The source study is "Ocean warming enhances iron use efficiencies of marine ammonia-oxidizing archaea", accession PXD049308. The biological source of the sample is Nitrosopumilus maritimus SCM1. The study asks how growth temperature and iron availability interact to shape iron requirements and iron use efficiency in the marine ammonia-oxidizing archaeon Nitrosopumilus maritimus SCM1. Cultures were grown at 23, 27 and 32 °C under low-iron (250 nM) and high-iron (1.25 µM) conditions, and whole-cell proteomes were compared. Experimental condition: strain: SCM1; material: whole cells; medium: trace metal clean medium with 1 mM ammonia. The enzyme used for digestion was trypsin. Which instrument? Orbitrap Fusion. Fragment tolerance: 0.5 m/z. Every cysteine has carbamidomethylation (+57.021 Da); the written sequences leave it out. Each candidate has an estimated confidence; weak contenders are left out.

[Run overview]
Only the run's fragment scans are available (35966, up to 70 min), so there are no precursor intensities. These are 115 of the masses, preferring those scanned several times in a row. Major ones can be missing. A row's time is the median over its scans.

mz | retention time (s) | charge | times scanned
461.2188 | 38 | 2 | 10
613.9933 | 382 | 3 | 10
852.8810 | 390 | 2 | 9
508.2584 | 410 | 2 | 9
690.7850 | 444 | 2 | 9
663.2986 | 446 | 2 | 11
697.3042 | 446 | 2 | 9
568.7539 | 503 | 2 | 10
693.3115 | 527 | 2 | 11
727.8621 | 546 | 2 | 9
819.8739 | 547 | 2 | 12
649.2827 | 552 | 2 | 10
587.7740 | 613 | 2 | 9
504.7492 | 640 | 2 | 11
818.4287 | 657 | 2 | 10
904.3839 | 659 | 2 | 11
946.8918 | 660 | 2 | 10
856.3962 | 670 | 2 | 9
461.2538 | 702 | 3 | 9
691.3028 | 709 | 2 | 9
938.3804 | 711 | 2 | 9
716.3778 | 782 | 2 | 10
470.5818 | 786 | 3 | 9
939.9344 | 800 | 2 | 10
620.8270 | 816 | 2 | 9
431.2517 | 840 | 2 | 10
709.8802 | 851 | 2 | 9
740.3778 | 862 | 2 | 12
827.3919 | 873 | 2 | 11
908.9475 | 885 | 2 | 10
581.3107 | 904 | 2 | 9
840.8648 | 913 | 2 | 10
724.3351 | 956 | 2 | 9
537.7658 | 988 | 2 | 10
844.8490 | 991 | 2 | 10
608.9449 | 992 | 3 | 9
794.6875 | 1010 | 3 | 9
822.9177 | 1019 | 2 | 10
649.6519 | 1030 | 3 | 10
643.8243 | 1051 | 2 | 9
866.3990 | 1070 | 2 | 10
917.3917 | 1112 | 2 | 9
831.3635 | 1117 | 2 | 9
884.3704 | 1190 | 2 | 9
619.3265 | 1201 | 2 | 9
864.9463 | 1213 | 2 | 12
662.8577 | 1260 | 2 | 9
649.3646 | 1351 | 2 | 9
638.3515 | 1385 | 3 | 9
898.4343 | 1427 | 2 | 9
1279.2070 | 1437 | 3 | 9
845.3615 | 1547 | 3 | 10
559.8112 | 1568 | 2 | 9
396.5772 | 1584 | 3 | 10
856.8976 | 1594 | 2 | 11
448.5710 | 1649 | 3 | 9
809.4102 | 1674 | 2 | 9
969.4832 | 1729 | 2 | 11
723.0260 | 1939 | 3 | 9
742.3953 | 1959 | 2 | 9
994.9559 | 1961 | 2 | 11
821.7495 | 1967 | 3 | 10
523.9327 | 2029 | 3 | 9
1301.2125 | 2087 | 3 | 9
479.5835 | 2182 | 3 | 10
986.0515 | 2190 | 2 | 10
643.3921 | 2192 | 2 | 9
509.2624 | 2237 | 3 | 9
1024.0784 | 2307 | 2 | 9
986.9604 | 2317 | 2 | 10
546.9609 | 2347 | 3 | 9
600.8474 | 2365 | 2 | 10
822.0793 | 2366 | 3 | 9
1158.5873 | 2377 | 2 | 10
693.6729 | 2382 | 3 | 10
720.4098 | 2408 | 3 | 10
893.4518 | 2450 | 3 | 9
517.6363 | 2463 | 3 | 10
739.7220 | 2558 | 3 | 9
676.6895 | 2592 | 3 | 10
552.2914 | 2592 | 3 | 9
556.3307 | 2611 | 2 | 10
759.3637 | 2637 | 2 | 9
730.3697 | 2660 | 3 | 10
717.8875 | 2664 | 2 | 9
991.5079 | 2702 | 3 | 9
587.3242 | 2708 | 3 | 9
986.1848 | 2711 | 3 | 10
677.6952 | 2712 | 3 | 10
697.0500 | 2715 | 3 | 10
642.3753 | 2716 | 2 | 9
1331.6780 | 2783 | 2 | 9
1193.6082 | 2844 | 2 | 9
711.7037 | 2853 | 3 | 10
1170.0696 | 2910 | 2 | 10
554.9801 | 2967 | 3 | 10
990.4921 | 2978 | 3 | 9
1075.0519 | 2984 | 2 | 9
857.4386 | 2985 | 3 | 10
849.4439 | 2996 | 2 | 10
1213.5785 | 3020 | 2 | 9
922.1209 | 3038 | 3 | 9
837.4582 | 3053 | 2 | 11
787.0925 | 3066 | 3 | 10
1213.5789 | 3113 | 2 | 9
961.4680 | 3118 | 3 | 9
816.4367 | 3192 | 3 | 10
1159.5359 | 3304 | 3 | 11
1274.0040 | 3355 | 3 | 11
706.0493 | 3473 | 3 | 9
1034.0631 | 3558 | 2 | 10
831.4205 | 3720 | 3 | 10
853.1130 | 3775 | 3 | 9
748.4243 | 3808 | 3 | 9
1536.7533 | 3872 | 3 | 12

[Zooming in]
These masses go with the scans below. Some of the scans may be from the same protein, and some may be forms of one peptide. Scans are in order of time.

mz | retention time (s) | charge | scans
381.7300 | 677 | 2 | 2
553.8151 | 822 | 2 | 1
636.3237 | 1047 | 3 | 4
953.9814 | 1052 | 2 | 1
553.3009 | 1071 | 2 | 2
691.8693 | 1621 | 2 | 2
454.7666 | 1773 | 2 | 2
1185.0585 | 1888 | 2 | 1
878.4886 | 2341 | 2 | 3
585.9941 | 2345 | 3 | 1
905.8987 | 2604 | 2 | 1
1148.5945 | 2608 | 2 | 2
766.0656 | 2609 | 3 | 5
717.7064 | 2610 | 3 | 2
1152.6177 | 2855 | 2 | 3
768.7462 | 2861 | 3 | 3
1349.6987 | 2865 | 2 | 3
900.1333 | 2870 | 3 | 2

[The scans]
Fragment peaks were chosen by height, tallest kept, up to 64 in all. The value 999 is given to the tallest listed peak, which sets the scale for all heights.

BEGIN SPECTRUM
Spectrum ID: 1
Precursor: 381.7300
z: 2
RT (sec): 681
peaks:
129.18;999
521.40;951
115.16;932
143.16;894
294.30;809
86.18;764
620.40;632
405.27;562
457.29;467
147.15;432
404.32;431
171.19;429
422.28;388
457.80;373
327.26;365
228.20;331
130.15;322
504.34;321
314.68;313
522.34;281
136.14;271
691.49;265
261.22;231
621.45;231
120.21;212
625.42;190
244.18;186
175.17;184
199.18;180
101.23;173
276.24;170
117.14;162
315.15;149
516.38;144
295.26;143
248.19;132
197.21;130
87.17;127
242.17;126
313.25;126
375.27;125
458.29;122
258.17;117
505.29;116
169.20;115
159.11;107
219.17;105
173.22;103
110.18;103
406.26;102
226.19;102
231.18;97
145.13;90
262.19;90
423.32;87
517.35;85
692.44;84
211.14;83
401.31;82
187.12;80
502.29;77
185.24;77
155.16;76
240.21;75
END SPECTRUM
Labelled peaks: 129.18 [y1-H2O], 521.40 [y4], 115.16 [a2], 143.16 [b2], 294.30 [y2], 620.40 [y5], 147.15 [y1], 404.32 [y3-H2O], 422.28 [y3], 522.34 [y4 iso1], 691.49 [y6], 261.22 [y4++], 621.45 [y5 iso1], 120.21 [imm. F], 276.24 [y2-H2O], 242.17 [b3], 423.32 [y3 iso1], 692.44 [y6 iso1]
Peptide call: AAVVQFK, high, 99%

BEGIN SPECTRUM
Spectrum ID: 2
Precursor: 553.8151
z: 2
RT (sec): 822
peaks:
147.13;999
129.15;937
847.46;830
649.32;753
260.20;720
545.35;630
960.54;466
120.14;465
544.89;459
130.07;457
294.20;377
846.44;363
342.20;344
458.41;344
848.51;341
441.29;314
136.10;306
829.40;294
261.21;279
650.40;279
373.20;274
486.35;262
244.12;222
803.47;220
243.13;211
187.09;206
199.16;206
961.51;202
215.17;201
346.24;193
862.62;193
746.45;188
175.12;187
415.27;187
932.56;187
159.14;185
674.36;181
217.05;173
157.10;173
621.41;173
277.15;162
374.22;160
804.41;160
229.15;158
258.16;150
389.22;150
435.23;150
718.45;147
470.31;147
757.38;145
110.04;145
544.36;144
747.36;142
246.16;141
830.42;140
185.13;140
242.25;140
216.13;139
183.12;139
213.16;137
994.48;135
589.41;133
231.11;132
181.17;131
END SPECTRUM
Labelled peaks: 147.13 [y1], 129.15 [a1], 847.46 [b7], 649.32 [b5], 260.20 [y2], 960.54 [b8], 544.89 [parent-H2O++], 458.41 [y4], 848.51 [b7 iso1], 136.10 [imm. Y], 829.40 [b7-H2O], 650.40 [b5 iso1], 373.20 [b3], 486.35 [b4], 961.51 [b8 iso1], 746.45 [b6], 932.56 [y8-H2O or a8], 621.41 [y5], 258.16 [b2], 718.45 [a6], 242.25 [y2-H2O]
Peptide call: RTDIYPTLK, high, 99%

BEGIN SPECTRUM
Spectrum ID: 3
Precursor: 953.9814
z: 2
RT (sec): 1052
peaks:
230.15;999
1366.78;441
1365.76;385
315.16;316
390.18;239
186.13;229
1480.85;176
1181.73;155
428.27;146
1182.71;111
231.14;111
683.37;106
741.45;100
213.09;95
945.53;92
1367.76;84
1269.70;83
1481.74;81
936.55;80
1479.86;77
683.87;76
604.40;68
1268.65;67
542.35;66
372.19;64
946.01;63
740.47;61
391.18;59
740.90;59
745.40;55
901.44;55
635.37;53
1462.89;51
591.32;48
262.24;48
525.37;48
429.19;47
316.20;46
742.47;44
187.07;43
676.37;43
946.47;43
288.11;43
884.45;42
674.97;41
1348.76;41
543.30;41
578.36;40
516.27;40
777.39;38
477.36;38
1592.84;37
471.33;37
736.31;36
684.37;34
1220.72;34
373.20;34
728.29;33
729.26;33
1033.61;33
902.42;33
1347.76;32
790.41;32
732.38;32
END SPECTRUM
Labelled peaks: 1365.76 [y12], 315.16 [b3], 390.18 [y3], 186.13 [b2], 1181.73 [y10], 428.27 [b4], 1182.71 [y10 iso1], 683.37 [y12++], 741.45 [y6], 1479.86 [y13], 604.40 [y5], 1268.65 [y11], 542.35 [b5], 372.19 [y3-H2O], 740.47 [y13++], 391.18 [y3 iso1], 591.32 [y10++], 262.24 [y2], 525.37 [b5-NH3], 429.19 [b4 iso1], 742.47 [y6 iso1], 1348.76 [y12-NH3], 1592.84 [y14], 1347.76 [y12-H2O]
Peptide call: NAEINPSPETLHTIQDK, high, 99%

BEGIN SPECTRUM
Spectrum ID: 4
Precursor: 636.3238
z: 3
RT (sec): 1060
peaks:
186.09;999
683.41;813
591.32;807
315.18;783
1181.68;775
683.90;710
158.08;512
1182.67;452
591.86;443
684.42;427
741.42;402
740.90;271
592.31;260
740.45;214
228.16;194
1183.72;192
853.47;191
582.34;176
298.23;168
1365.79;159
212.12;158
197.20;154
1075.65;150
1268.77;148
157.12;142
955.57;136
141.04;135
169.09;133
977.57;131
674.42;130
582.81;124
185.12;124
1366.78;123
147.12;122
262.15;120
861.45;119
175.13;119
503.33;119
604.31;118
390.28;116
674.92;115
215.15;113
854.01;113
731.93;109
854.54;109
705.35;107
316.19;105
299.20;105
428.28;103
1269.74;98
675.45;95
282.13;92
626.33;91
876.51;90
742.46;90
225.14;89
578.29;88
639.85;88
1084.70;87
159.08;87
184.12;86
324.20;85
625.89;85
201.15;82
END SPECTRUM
Same neutral mass as scan 3, in a different charge state and at about the same time. Recurring here: that scan's y5, y6, y10, y10++, y11, y12, y12++ and y13++.
Labelled peaks: 186.09 [b2], 683.41 [y12++], 591.32 [y10++], 315.18 [b3], 1181.68 [y10], 158.08 [a2], 1182.67 [y10 iso1], 741.42 [y6], 740.45 [y13++], 298.23 [b3-NH3], 1365.79 [y12], 1268.77 [y11], 955.57 [y8], 169.09 [b2-NH3], 674.42 [y12-H2O++], 1366.78 [y12 iso1], 147.12 [y1], 262.15 [y2], 861.45 [y15++], 503.33 [y4], 604.31 [y5], 390.28 [y3], 854.54 [y7], 428.28 [b4], 1269.74 [y11 iso1], 742.46 [y6 iso1], 1084.70 [y9], 625.89 [y11-H2O++]
Peptide call: NAEINPSPETLHTIQDK, high, 99%

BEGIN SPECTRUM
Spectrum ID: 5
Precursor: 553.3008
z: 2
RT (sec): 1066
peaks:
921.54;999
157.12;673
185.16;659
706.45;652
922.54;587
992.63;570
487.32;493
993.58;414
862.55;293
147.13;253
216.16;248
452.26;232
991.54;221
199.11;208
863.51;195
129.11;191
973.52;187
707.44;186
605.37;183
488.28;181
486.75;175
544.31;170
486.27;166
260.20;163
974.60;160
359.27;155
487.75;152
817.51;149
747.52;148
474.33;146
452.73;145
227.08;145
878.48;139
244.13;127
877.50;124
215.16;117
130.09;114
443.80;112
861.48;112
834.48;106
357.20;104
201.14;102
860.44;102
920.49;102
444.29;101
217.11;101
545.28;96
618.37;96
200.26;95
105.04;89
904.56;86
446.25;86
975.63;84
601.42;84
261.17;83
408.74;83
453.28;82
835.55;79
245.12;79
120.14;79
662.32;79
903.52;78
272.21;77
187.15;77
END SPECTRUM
Labelled peaks: 921.54 [y8], 157.12 [a2], 185.16 [b2], 706.45 [y6], 922.54 [y8 iso1], 992.63 [y9], 993.58 [y9 iso1], 147.13 [y1], 129.11 [y1-H2O], 707.44 [y6 iso1], 605.37 [y5], 544.31 [parent-H2O++], 260.20 [y2], 359.27 [y3], 474.33 [y4], 244.13 [a3], 834.48 [y7], 903.52 [y8-H2O], 272.21 [b3]
Peptide call: IASQTMDVLK, high, 99%

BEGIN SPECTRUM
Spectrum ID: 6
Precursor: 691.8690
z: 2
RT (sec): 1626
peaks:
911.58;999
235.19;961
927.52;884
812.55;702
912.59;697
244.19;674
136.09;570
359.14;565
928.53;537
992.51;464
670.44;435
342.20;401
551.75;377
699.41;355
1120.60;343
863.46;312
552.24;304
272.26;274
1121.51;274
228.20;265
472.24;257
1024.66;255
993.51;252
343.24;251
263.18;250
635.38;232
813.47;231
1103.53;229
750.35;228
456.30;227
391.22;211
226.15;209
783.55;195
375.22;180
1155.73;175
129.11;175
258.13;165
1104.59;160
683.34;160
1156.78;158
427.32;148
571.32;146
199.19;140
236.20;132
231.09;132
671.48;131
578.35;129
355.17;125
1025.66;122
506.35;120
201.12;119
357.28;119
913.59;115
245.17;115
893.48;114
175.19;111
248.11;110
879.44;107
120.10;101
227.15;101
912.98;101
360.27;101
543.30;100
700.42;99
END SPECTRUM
Labelled peaks: 911.58 [y8], 927.52 [b8], 812.55 [y7], 912.59 [y8 iso1], 359.14 [b3], 928.53 [b8 iso1], 342.20 [b3-NH3], 699.41 [y6], 272.26 [y2], 472.24 [b4], 1024.66 [y9], 343.24 [y3], 813.47 [y7 iso1], 456.30 [y4], 571.32 [b5], 231.09 [b2], 1025.66 [y9 iso1], 175.19 [y1], 360.27 [b3 iso1], 543.30 [a5], 700.42 [y6 iso1]
Peptide call: DDQIVINEIAPR, high, 99%

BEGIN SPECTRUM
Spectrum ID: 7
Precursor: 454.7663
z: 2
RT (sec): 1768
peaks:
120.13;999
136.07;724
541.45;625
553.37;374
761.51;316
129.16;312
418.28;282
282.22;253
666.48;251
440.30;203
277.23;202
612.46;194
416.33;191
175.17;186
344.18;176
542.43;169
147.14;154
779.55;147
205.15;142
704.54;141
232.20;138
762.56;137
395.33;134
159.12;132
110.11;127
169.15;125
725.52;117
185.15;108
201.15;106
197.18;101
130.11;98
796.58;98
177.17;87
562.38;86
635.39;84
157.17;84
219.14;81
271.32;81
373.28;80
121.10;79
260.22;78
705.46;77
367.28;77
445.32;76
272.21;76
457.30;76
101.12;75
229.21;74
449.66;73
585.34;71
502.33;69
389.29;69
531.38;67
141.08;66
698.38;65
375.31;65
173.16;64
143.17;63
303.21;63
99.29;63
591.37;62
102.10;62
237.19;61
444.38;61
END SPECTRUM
Labelled peaks: 136.07 [imm. Y], 541.45 [y5], 761.51 [y7], 129.16 [y1-H2O], 542.43 [y5 iso1], 147.14 [y1], 205.15 [b2], 704.54 [y6], 177.17 [a2], 271.32 [y5++], 373.28 [y3], 260.22 [y2], 705.46 [y6 iso1], 444.38 [y4]
Peptide call: FGYPALLK, high, 99%

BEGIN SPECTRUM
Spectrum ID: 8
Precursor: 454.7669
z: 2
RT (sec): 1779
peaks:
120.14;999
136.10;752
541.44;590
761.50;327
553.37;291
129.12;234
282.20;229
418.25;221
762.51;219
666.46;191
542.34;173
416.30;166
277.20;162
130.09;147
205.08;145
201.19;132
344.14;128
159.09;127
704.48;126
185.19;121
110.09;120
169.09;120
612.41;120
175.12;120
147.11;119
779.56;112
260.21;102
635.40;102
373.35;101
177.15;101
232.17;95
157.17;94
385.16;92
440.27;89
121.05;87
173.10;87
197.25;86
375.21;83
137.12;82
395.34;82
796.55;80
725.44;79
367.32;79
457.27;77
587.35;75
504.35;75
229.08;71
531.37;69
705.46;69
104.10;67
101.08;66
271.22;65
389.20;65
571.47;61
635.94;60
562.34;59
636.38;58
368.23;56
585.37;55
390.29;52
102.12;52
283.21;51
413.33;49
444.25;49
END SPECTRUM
The same precursor as scan 7 and at about the same time. The peaks in common include that scan's b2, y1, y2, y3, y5, y5++, y6 and y7.
Labelled peaks: 136.10 [imm. Y], 541.44 [y5], 761.50 [y7], 129.12 [y1-H2O], 542.34 [y5 iso1], 205.08 [b2], 704.48 [y6], 147.11 [y1], 260.21 [y2], 373.35 [y3], 177.15 [a2], 705.46 [y6 iso1], 271.22 [y5++], 368.23 [b3]
Peptide call: FGYPALLK, high, 99%

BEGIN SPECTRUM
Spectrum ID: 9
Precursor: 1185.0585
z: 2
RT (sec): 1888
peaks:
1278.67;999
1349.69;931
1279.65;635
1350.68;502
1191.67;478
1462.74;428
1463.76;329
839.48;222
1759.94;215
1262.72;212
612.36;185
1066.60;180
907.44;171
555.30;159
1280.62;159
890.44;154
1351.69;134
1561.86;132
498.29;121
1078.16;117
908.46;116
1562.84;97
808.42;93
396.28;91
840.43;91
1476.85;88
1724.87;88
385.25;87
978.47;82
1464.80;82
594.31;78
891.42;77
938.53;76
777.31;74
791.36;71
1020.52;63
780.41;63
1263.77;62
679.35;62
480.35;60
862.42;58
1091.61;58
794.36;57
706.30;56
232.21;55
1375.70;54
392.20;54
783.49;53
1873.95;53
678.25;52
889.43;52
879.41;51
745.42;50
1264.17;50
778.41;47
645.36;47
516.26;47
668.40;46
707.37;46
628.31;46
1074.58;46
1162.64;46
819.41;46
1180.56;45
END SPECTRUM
Labelled peaks: 1278.67 [y11], 1349.69 [y12], 1279.65 [y11 iso1], 1350.68 [y12 iso1], 1462.74 [y13], 1463.76 [y13 iso1], 839.48 [y7], 1066.60 [y9], 907.44 [b8], 555.30 [y4], 890.44 [b8-NH3], 1561.86 [y14], 908.46 [b8 iso1], 1562.84 [y14 iso1], 808.42 [b7], 840.43 [y7 iso1], 1724.87 [y15], 891.42 [b8-NH3 iso1], 938.53 [y8], 791.36 [b7-NH3], 1020.52 [b9], 780.41 [a7], 1091.61 [b10], 232.21 [y2], 392.20 [y3], 889.43 [b8-H2O], 879.41 [a8], 645.36 [b6], 668.40 [y5], 628.31 [b6-NH3], 1074.58 [b10-NH3]
Peptide call: AIENGCYVIAPDQVGNIYCGR, high, 99%

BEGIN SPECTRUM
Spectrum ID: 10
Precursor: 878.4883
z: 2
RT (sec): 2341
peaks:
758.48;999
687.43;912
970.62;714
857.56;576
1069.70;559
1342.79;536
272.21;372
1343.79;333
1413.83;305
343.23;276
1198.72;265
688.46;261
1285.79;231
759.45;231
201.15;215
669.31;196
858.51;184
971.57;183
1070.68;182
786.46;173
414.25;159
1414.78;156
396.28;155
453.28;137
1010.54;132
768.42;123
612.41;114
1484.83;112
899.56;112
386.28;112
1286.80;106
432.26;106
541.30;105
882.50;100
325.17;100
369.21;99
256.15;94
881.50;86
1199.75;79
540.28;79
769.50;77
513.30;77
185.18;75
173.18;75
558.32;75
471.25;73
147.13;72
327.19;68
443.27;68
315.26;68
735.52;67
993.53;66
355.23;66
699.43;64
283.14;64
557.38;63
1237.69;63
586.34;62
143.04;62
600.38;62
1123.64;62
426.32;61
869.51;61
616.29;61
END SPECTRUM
Labelled peaks: 758.48 [y7], 687.43 [y6 or b8], 970.62 [y9], 857.56 [y8], 1069.70 [y10], 1342.79 [y13], 272.21 [b3], 1343.79 [y13 iso1], 1413.83 [y14], 343.23 [b4], 1198.72 [y11], 1285.79 [y12], 759.45 [y7 iso1], 201.15 [b2], 669.31 [b8-H2O], 858.51 [y8 iso1], 971.57 [y9 iso1], 1070.68 [y10 iso1], 786.46 [b9], 414.25 [b5], 1414.78 [y14 iso1], 396.28 [b5-H2O], 453.28 [b6-H2O], 768.42 [b9-H2O], 1484.83 [y15], 899.56 [b10], 386.28 [a5], 1286.80 [y12 iso1], 432.26 [y3], 541.30 [b7-NH3], 325.17 [b4-H2O], 881.50 [b10-H2O], 1199.75 [y11 iso1], 540.28 [b7-H2O], 769.50 [b9-H2O iso1], 173.18 [a2], 558.32 [b7], 471.25 [b6], 147.13 [y1], 443.27 [a6], 315.26 [a4], 869.51 [parent-H2O++]
Peptide call: SLAAAGSEVLVAPSAWVK, high, 99%

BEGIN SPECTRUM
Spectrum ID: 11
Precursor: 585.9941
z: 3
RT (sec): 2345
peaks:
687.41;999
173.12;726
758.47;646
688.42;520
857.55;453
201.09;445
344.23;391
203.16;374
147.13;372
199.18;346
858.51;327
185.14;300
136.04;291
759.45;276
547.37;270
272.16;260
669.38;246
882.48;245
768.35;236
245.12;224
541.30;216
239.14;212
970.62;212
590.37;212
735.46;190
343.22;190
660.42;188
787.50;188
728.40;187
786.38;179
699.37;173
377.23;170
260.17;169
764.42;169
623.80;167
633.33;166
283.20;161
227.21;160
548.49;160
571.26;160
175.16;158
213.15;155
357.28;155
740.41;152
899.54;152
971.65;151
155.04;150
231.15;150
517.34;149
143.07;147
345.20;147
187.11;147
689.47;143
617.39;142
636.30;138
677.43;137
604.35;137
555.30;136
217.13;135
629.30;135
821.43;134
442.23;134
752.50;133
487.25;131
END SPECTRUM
Same neutral mass as scan 10, in a different charge state and at about the same time. Shared peaks include scan 10's b3, b4, b9, b10, y1, y7, y8 and y9.
Labelled peaks: 687.41 [y6 or b8], 173.12 [a2], 758.47 [y7], 857.55 [y8], 201.09 [b2], 344.23 [y6++ or b8++], 147.13 [y1], 759.45 [y7 iso1], 272.16 [b3], 669.38 [b8-H2O or y6-H2O], 970.62 [y9], 590.37 [y5], 343.22 [b4], 786.38 [b9], 740.41 [y7-H2O], 899.54 [b10], 971.65 [y9 iso1]
Peptide call: SLAAAGSEVLVAPSAWVK, high, 99%

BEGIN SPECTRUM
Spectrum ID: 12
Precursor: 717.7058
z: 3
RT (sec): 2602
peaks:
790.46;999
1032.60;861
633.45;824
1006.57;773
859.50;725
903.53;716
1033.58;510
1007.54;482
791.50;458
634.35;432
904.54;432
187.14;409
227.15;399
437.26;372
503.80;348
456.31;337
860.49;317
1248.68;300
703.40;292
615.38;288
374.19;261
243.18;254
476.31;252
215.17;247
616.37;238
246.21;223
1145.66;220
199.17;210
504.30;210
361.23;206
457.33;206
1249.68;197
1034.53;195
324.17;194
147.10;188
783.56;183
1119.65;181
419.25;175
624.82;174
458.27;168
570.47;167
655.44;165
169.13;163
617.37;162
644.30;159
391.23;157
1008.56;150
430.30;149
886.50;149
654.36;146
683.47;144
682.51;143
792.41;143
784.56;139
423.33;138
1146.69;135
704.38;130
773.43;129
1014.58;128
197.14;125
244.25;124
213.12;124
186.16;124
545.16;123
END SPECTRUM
Labelled peaks: 790.46 [y7], 1032.60 [y9], 633.45 [b6], 1006.57 [b9], 859.50 [b8], 903.53 [y8], 1033.58 [y9 iso1], 1007.54 [b9 iso1], 791.50 [y7 iso1], 634.35 [b6 iso1], 904.54 [y8 iso1], 437.26 [b4], 503.80 [b9++], 860.49 [b8 iso1], 1248.68 [b11], 703.40 [y6], 615.38 [b6-H2O], 476.31 [y4], 246.21 [y2], 1145.66 [y10], 361.23 [y3], 1249.68 [b11 iso1], 324.17 [b3], 147.10 [y1], 1119.65 [b10], 419.25 [b4-H2O], 624.82 [b11++], 430.30 [b8++], 886.50 [y8-NH3], 1146.69 [y10 iso1], 704.38 [y6 iso1], 1014.58 [y9-H2O]
Peptide call: EHGIPVPEFIEISNIDDVK, high, 99%

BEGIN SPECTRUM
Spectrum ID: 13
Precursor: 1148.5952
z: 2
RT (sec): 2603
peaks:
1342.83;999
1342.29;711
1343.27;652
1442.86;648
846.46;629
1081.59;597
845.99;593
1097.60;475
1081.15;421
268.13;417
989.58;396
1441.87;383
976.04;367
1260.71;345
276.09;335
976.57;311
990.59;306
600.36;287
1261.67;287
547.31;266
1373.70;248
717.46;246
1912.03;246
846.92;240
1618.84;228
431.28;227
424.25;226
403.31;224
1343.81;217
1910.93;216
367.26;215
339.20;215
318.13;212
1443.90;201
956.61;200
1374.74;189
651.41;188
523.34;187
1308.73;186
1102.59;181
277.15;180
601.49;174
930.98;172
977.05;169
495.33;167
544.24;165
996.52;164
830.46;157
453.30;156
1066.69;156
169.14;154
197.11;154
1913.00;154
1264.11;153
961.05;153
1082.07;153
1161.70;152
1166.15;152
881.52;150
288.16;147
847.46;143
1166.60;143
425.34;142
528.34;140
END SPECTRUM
Labelled peaks: 989.58 [y8], 1441.87 [y12], 990.59 [y8 iso1], 1102.59 [y9], 1166.60 [a10]
Peptide call: TFEGEYKPLEIPEENLFLK, low, 60%; other, low, 40%

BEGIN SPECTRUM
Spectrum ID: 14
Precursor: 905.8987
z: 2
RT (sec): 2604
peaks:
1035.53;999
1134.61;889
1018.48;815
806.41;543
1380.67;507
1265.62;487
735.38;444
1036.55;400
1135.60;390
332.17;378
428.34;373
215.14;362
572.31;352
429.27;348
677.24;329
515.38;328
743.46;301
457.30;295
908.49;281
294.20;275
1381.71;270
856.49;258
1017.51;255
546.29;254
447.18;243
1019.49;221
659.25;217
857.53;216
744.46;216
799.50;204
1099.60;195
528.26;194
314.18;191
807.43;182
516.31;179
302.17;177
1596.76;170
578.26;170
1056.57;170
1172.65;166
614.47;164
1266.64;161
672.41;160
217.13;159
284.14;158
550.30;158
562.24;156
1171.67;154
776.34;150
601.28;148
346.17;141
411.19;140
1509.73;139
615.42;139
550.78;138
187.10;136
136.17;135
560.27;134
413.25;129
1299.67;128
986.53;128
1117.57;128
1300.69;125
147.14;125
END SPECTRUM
Labelled peaks: 1035.53 [y8], 1134.61 [y9], 1018.48 [y8-NH3], 806.41 [y6], 1380.67 [y11], 1265.62 [y10], 735.38 [y5], 1036.55 [y8 iso1], 1135.60 [y9 iso1], 215.14 [b2], 572.31 [y4], 677.24 [b6], 457.30 [y3], 294.20 [y2], 1381.71 [y11 iso1], 856.49 [y14++], 1017.51 [y8-H2O], 546.29 [b5], 1019.49 [y8-NH3 iso1], 659.25 [b6-H2O], 528.26 [b5-H2O], 807.43 [y6 iso1], 302.17 [b3], 1596.76 [y13], 1266.64 [y10 iso1], 284.14 [b3-H2O], 776.34 [b7], 1509.73 [y12], 187.10 [a2], 136.17 [imm. Y], 413.25 [b4-H2O], 1117.57 [y9-NH3], 147.14 [y1]
Peptide call: VDSEDMVQTAYDYFK, high, 99%

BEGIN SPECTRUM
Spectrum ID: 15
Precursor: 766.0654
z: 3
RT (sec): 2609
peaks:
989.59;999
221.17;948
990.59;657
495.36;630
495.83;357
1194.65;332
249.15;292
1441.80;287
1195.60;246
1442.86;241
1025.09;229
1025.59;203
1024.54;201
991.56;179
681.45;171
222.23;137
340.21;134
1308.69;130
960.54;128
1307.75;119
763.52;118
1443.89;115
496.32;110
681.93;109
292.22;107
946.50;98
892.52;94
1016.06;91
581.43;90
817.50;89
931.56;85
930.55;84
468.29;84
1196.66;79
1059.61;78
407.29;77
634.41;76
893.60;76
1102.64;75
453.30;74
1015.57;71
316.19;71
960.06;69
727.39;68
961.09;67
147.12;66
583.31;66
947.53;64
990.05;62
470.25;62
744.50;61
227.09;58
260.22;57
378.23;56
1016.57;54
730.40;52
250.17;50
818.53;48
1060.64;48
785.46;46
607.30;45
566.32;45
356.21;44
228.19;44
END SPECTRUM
Labelled peaks: 989.59 [y8], 221.17 [a2], 495.36 [y8++], 1194.65 [b10], 249.15 [b2], 1441.80 [y12], 1195.60 [b10 iso1], 1442.86 [y12 iso1], 1024.54 [y17++], 1307.75 [b11], 763.52 [y6], 892.52 [y7], 931.56 [y15++], 407.29 [y3], 634.41 [y5], 1102.64 [y9], 1015.57 [y17-H2O++], 960.06 [y16++], 727.39 [b6], 147.12 [y1], 260.22 [y2], 378.23 [b3], 785.46 [y13++]
Peptide call: TFEGEYKPLEIPEENLFLK, high, 99%

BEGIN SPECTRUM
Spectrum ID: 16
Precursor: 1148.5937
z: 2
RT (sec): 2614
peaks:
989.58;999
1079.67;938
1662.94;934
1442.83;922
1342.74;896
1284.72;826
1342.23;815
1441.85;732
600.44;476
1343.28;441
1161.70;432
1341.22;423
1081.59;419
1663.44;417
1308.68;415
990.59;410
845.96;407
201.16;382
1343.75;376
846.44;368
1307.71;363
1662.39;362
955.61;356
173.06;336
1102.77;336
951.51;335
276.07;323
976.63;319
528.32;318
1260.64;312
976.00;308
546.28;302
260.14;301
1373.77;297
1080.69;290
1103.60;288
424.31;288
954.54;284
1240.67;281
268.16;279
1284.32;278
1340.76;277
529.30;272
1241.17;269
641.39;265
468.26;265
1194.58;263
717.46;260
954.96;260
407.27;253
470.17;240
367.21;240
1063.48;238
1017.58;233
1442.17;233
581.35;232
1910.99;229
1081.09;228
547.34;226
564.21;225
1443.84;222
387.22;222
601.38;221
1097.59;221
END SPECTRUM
The same neutral mass as scan 15, in a different charge state and at about the same time. The peaks in common include that scan's b10, b11, y2, y3, y8, y9 and y12.
Labelled peaks: 989.58 [y8], 1662.94 [b14], 1441.85 [y12], 990.59 [y8 iso1], 1307.71 [b11], 1102.77 [y9], 546.28 [b5-H2O], 260.14 [y2], 1103.60 [y9 iso1], 1194.58 [b10], 407.27 [y3], 564.21 [b5]
Peptide call: TFEGEYKPLEIPEENLFLK, fairly high, 90%

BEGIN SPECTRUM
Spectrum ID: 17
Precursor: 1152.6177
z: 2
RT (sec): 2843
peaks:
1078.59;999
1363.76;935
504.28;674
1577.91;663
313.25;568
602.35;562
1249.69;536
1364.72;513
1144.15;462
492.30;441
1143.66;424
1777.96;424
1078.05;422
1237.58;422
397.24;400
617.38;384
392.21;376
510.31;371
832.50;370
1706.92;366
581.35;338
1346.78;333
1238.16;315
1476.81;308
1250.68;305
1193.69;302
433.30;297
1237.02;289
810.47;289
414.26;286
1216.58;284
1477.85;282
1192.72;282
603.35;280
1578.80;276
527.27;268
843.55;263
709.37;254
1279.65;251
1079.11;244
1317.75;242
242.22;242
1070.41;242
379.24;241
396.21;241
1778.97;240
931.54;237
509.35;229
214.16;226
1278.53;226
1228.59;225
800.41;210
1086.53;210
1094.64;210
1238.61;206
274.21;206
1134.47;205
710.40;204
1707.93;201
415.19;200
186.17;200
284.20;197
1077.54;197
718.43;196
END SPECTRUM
Labelled peaks: 1078.59 [y10], 1363.76 [y13], 504.28 [y5], 1577.91 [y15], 313.25 [b3], 1249.69 [y12], 1364.72 [y13 iso1], 1143.66 [parent-H2O++], 1777.96 [y17], 397.24 [b4-NH3], 617.38 [y6], 510.31 [b5-NH3], 832.50 [y8], 1706.92 [y16], 581.35 [b6-NH3], 1476.81 [y14], 1250.68 [y12 iso1], 433.30 [y4], 810.47 [b8-H2O], 414.26 [b4], 1477.85 [y14 iso1], 1192.72 [y11], 1578.80 [y15 iso1], 527.27 [b5], 709.37 [b7-H2O], 242.22 [b2], 396.21 [b4-H2O], 1778.97 [y17 iso1], 931.54 [y9], 509.35 [b5-H2O], 214.16 [a2], 800.41 [a8], 1094.64 [b11-H2O], 1707.93 [y16 iso1], 718.43 [y7]
Peptide call: QLATLAETINGNFVNTIANTAK, high, 99%

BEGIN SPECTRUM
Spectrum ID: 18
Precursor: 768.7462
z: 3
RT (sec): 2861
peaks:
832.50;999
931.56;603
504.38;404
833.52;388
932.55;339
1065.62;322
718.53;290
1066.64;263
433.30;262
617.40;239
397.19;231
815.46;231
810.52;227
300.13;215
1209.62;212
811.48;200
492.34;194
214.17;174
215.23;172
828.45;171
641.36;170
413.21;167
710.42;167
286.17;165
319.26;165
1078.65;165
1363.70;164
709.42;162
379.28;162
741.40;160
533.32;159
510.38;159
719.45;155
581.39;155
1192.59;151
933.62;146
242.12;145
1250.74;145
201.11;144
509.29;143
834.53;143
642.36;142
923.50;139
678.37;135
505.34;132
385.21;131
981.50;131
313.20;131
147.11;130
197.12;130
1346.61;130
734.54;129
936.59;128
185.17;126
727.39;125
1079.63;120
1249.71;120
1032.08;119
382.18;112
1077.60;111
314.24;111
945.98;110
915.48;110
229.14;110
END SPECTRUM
The same neutral mass as scan 17, at another charge and at about the same time. Shared peaks include scan 17's y6, y7, y8, y9, y10, y11, y12 and y13.
Labelled peaks: 832.50 [y8], 931.56 [y9], 504.38 [y5], 833.52 [y8 iso1], 932.55 [y9 iso1], 718.53 [y7], 433.30 [y4], 617.40 [y6], 815.46 [y8-NH3], 810.52 [b8-H2O], 214.17 [a2], 828.45 [b8], 710.42 [b7-NH3], 319.26 [y3], 1078.65 [y10], 1363.70 [y13], 709.42 [b7-H2O], 510.38 [b5-NH3], 719.45 [y7 iso1], 581.39 [b6-NH3], 1192.59 [y11], 242.12 [b2], 509.29 [b5-H2O], 923.50 [b9-H2O], 678.37 [b13-H2O++], 505.34 [y5 iso1], 313.20 [b3], 147.11 [y1], 936.59 [b18++], 727.39 [b7], 1249.71 [y12], 1032.08 [y20++], 945.98 [y18++]
Peptide call: QLATLAETINGNFVNTIANTAK, high, 99%

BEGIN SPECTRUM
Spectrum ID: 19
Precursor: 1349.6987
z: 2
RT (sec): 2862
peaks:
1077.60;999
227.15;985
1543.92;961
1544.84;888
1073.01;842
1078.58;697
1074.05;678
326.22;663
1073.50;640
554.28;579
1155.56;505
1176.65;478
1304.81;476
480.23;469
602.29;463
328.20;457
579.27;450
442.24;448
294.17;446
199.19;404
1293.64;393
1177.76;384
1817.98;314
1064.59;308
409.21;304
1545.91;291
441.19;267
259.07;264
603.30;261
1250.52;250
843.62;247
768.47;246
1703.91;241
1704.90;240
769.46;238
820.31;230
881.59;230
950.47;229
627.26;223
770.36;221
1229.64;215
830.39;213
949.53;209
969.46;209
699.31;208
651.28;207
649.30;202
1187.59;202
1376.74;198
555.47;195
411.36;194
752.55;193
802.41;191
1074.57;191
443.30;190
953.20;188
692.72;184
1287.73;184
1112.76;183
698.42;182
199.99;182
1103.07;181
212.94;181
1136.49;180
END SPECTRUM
Labelled peaks: 1077.60 [y10], 227.15 [b2], 1543.92 [y15], 1544.84 [y15 iso1], 1073.01 [y20++], 1078.58 [y10 iso1], 326.22 [b3], 554.28 [b5], 1155.56 [b10], 1176.65 [y11], 1304.81 [y12], 480.23 [y4], 579.27 [y5], 294.17 [y2], 199.19 [a2], 1293.64 [y24++], 1177.76 [y11 iso1], 1817.98 [y17], 409.21 [y3], 843.62 [y16-H2O++], 1703.91 [y16], 1704.90 [y16 iso1], 820.31 [y7], 881.59 [b8], 949.53 [y8], 651.28 [b6], 1376.74 [b13-H2O], 555.47 [b5 iso1], 411.36 [a4], 752.55 [b7], 802.41 [y7-H2O], 1287.73 [y12-NH3]
Peptide call: IIVLDPTENCPAAQVGAEQIVADFK, high, 99%

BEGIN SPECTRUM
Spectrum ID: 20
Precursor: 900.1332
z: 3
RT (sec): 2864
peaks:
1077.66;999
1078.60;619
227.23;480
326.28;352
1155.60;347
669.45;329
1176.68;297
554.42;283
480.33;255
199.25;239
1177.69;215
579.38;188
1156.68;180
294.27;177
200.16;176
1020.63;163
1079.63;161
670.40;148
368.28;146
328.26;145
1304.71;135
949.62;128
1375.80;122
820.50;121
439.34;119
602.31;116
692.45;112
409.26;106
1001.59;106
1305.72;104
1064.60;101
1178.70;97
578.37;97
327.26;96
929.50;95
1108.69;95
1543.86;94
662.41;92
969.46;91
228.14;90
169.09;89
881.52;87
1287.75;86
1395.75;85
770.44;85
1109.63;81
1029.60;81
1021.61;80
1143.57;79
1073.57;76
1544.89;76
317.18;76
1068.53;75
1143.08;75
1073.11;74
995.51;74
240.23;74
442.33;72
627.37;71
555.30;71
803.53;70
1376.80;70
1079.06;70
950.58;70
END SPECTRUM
The same neutral mass as scan 19, in a different charge state and at about the same time. Shared peaks include scan 19's y5, y7, y8, y10, y11, y12, y15 and y20++.
Labelled peaks: 1077.66 [y10], 1078.60 [y10 iso1], 227.23 [b2], 326.28 [b3], 1155.60 [b10], 1176.68 [y11], 554.42 [b5], 480.33 [y4], 199.25 [a2], 1177.69 [y11 iso1], 579.38 [y5], 1156.68 [b10 iso1], 294.27 [y2], 1020.63 [y9], 1304.71 [y12], 949.62 [y8], 1375.80 [y13], 820.50 [y7], 439.34 [b4], 692.45 [y6], 409.26 [y3], 578.37 [b10++], 1543.86 [y15], 662.41 [b12++], 881.52 [b8], 1287.75 [y12-NH3], 1021.61 [y9 iso1], 1544.89 [y15 iso1], 1073.11 [y20++], 555.30 [b5 iso1], 803.53 [y7-NH3], 950.58 [y8 iso1]
Peptide call: IIVLDPTENCPAAQVGAEQIVADFK, high, 99%

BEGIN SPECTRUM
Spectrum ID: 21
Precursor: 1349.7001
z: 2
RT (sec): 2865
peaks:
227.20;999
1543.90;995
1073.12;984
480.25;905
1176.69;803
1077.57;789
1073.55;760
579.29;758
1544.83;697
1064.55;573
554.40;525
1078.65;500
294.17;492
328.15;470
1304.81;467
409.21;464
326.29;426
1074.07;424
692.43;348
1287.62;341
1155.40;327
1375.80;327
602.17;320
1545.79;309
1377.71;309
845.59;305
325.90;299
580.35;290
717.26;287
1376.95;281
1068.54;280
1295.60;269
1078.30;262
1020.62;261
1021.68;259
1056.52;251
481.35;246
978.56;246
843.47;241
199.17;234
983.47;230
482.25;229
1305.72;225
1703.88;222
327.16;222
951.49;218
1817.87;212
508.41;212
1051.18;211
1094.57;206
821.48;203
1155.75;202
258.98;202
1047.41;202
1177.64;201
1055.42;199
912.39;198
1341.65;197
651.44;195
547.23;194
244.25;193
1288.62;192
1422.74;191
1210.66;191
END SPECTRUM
Same precursor as scan 19 and at about the same time. Recurring here: that scan's y5, y10, y11, y12, y15, y16, y17 and y20++.
Labelled peaks: 227.20 [b2], 1543.90 [y15], 1073.12 [y20++], 480.25 [y4], 1176.69 [y11], 1077.57 [y10], 579.29 [y5], 1544.83 [y15 iso1], 554.40 [b5], 294.17 [y2], 1304.81 [y12], 409.21 [y3], 326.29 [b3], 692.43 [y6], 1375.80 [y13], 1377.71 [b13-NH3], 580.35 [y5 iso1], 1376.95 [y13 iso1], 1020.62 [y9], 481.35 [y4 iso1], 978.56 [b9-NH3], 843.47 [y16-H2O++], 199.17 [a2], 1703.88 [y16], 1817.87 [y17], 1155.75 [b10], 1177.64 [y11 iso1], 651.44 [b6]
Peptide call: IIVLDPTENCPAAQVGAEQIVADFK, high, 99%

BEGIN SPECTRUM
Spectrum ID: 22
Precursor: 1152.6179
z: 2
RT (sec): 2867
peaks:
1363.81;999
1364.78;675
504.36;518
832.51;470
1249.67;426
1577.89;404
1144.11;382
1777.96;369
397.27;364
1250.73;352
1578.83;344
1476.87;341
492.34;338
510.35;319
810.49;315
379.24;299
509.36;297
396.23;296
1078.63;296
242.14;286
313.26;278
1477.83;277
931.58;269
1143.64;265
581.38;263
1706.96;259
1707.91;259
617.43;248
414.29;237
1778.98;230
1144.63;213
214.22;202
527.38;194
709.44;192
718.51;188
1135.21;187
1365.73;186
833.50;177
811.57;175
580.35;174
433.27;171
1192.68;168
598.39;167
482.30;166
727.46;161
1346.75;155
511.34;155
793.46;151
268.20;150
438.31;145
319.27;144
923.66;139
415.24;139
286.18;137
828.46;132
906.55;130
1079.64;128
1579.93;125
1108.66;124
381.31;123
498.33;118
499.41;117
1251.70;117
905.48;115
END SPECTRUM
The same precursor as scan 17 and at about the same time. Shared peaks include that scan's y10, y11, y12, y13, y14, y15, y16 and y17.
Labelled peaks: 1363.81 [y13], 1364.78 [y13 iso1], 504.36 [y5], 832.51 [y8], 1249.67 [y12], 1577.89 [y15], 1144.11 [parent-H2O++], 1777.96 [y17], 397.27 [b4-NH3], 1250.73 [y12 iso1], 1578.83 [y15 iso1], 1476.87 [y14], 510.35 [b5-NH3], 810.49 [b8-H2O], 509.36 [b5-H2O], 396.23 [b4-H2O], 1078.63 [y10], 242.14 [b2], 313.26 [b3], 1477.83 [y14 iso1], 931.58 [y9], 581.38 [b6-NH3], 1706.96 [y16], 1707.91 [y16 iso1], 617.43 [y6], 414.29 [b4], 1778.98 [y17 iso1], 214.22 [a2], 527.38 [b5], 709.44 [b7-H2O], 718.51 [y7], 833.50 [y8 iso1], 580.35 [b6-H2O], 433.27 [y4], 1192.68 [y11], 598.39 [b6], 727.46 [b7], 1346.75 [y13-NH3], 319.27 [y3], 923.66 [b9-H2O], 828.46 [b8], 1079.64 [y10 iso1]
Peptide call: QLATLAETINGNFVNTIANTAK, high, 99%

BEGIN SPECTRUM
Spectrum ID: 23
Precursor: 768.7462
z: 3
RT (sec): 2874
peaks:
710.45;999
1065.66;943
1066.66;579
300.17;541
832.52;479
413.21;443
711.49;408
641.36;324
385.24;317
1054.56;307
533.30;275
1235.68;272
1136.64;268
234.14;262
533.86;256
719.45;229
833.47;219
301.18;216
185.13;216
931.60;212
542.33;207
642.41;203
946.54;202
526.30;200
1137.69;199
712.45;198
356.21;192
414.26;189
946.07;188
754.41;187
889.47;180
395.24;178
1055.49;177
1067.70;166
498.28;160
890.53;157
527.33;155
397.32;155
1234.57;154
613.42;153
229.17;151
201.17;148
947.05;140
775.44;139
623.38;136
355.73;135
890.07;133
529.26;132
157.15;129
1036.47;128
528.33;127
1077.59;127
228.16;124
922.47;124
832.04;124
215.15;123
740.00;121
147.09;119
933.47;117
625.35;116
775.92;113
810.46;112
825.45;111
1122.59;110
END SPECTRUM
The same precursor as scan 18 and at about the same time. The peaks in common include that scan's y1, y8, y9 and y18++.
Labelled peaks: 710.45 [b7-NH3], 832.52 [y8], 711.49 [b7-NH3 iso1], 833.47 [y8 iso1], 931.60 [y9], 946.07 [y18++], 889.47 [y17++], 201.17 [y2-NH3], 147.09 [y1], 625.35 [y12++], 810.46 [b8-H2O]
Peptide call: QLATLAETINGNFVNTIANTAK, fairly high, 90%; PSDIIDIANDLAPEHLEIISK picked at isotope +1, very low, 5%

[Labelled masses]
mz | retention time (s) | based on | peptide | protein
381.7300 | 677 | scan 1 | AAVVQFK | Nitrilase/cyanide hydratase and apolipoprotein N-acyltransferase (A9A651)
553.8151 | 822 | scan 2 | RTDIYPTLK | Nitrilase/cyanide hydratase and apolipoprotein N-acyltransferase (A9A651)
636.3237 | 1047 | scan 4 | NAEINPSPETLHTIQDK | purK
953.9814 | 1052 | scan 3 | NAEINPSPETLHTIQDK | purK
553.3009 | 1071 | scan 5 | IASQTMDVLK | purK
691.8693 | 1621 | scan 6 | DDQIVINEIAPR | purK
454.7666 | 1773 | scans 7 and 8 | FGYPALLK | purK
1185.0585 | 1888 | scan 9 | AIENGCYVIAPDQVGNIYCGR | Nitrilase/cyanide hydratase and apolipoprotein N-acyltransferase (A9A651)
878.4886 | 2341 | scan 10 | SLAAAGSEVLVAPSAWVK | Nitrilase/cyanide hydratase and apolipoprotein N-acyltransferase (A9A651)
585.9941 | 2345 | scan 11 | SLAAAGSEVLVAPSAWVK | Nitrilase/cyanide hydratase and apolipoprotein N-acyltransferase (A9A651)
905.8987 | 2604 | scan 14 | VDSEDMVQTAYDYFK | purK
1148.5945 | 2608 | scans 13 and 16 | TFEGEYKPLEIPEENLFLK | purK
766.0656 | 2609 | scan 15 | TFEGEYKPLEIPEENLFLK | purK
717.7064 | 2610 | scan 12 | EHGIPVPEFIEISNIDDVK | purK
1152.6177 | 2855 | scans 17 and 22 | QLATLAETINGNFVNTIANTAK | Nitrilase/cyanide hydratase and apolipoprotein N-acyltransferase (A9A651)
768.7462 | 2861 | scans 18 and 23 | QLATLAETINGNFVNTIANTAK | Nitrilase/cyanide hydratase and apolipoprotein N-acyltransferase (A9A651)
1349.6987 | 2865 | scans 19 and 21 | IIVLDPTENCPAAQVGAEQIVADFK | purK
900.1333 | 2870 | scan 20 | IIVLDPTENCPAAQVGAEQIVADFK | purK

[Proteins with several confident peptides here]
- Scans 1, 2, 9, 10, 11, 17, 18, 22 and 23: 5 peptides of Nitrilase/cyanide hydratase and apolipoprotein N-acyltransferase (Nmar_1633, A9A651). These scans cover residues 3-9, 54-75, 162-179, 195-215 and 259-267 of its 268 residues.
- Scans 3, 4, 5, 6, 7, 8, 12, 14, 15, 16, 19, 20 and 21: 8 peptides of N5-carboxyaminoimidazole ribonucleotide synthase (purK, A9A5N1). These scans cover residues 31-55, 88-104, 113-131, 137-144, 158-172, 235-244, 258-269 and 317-335 of its 380 residues. Scan 13 may belong here too.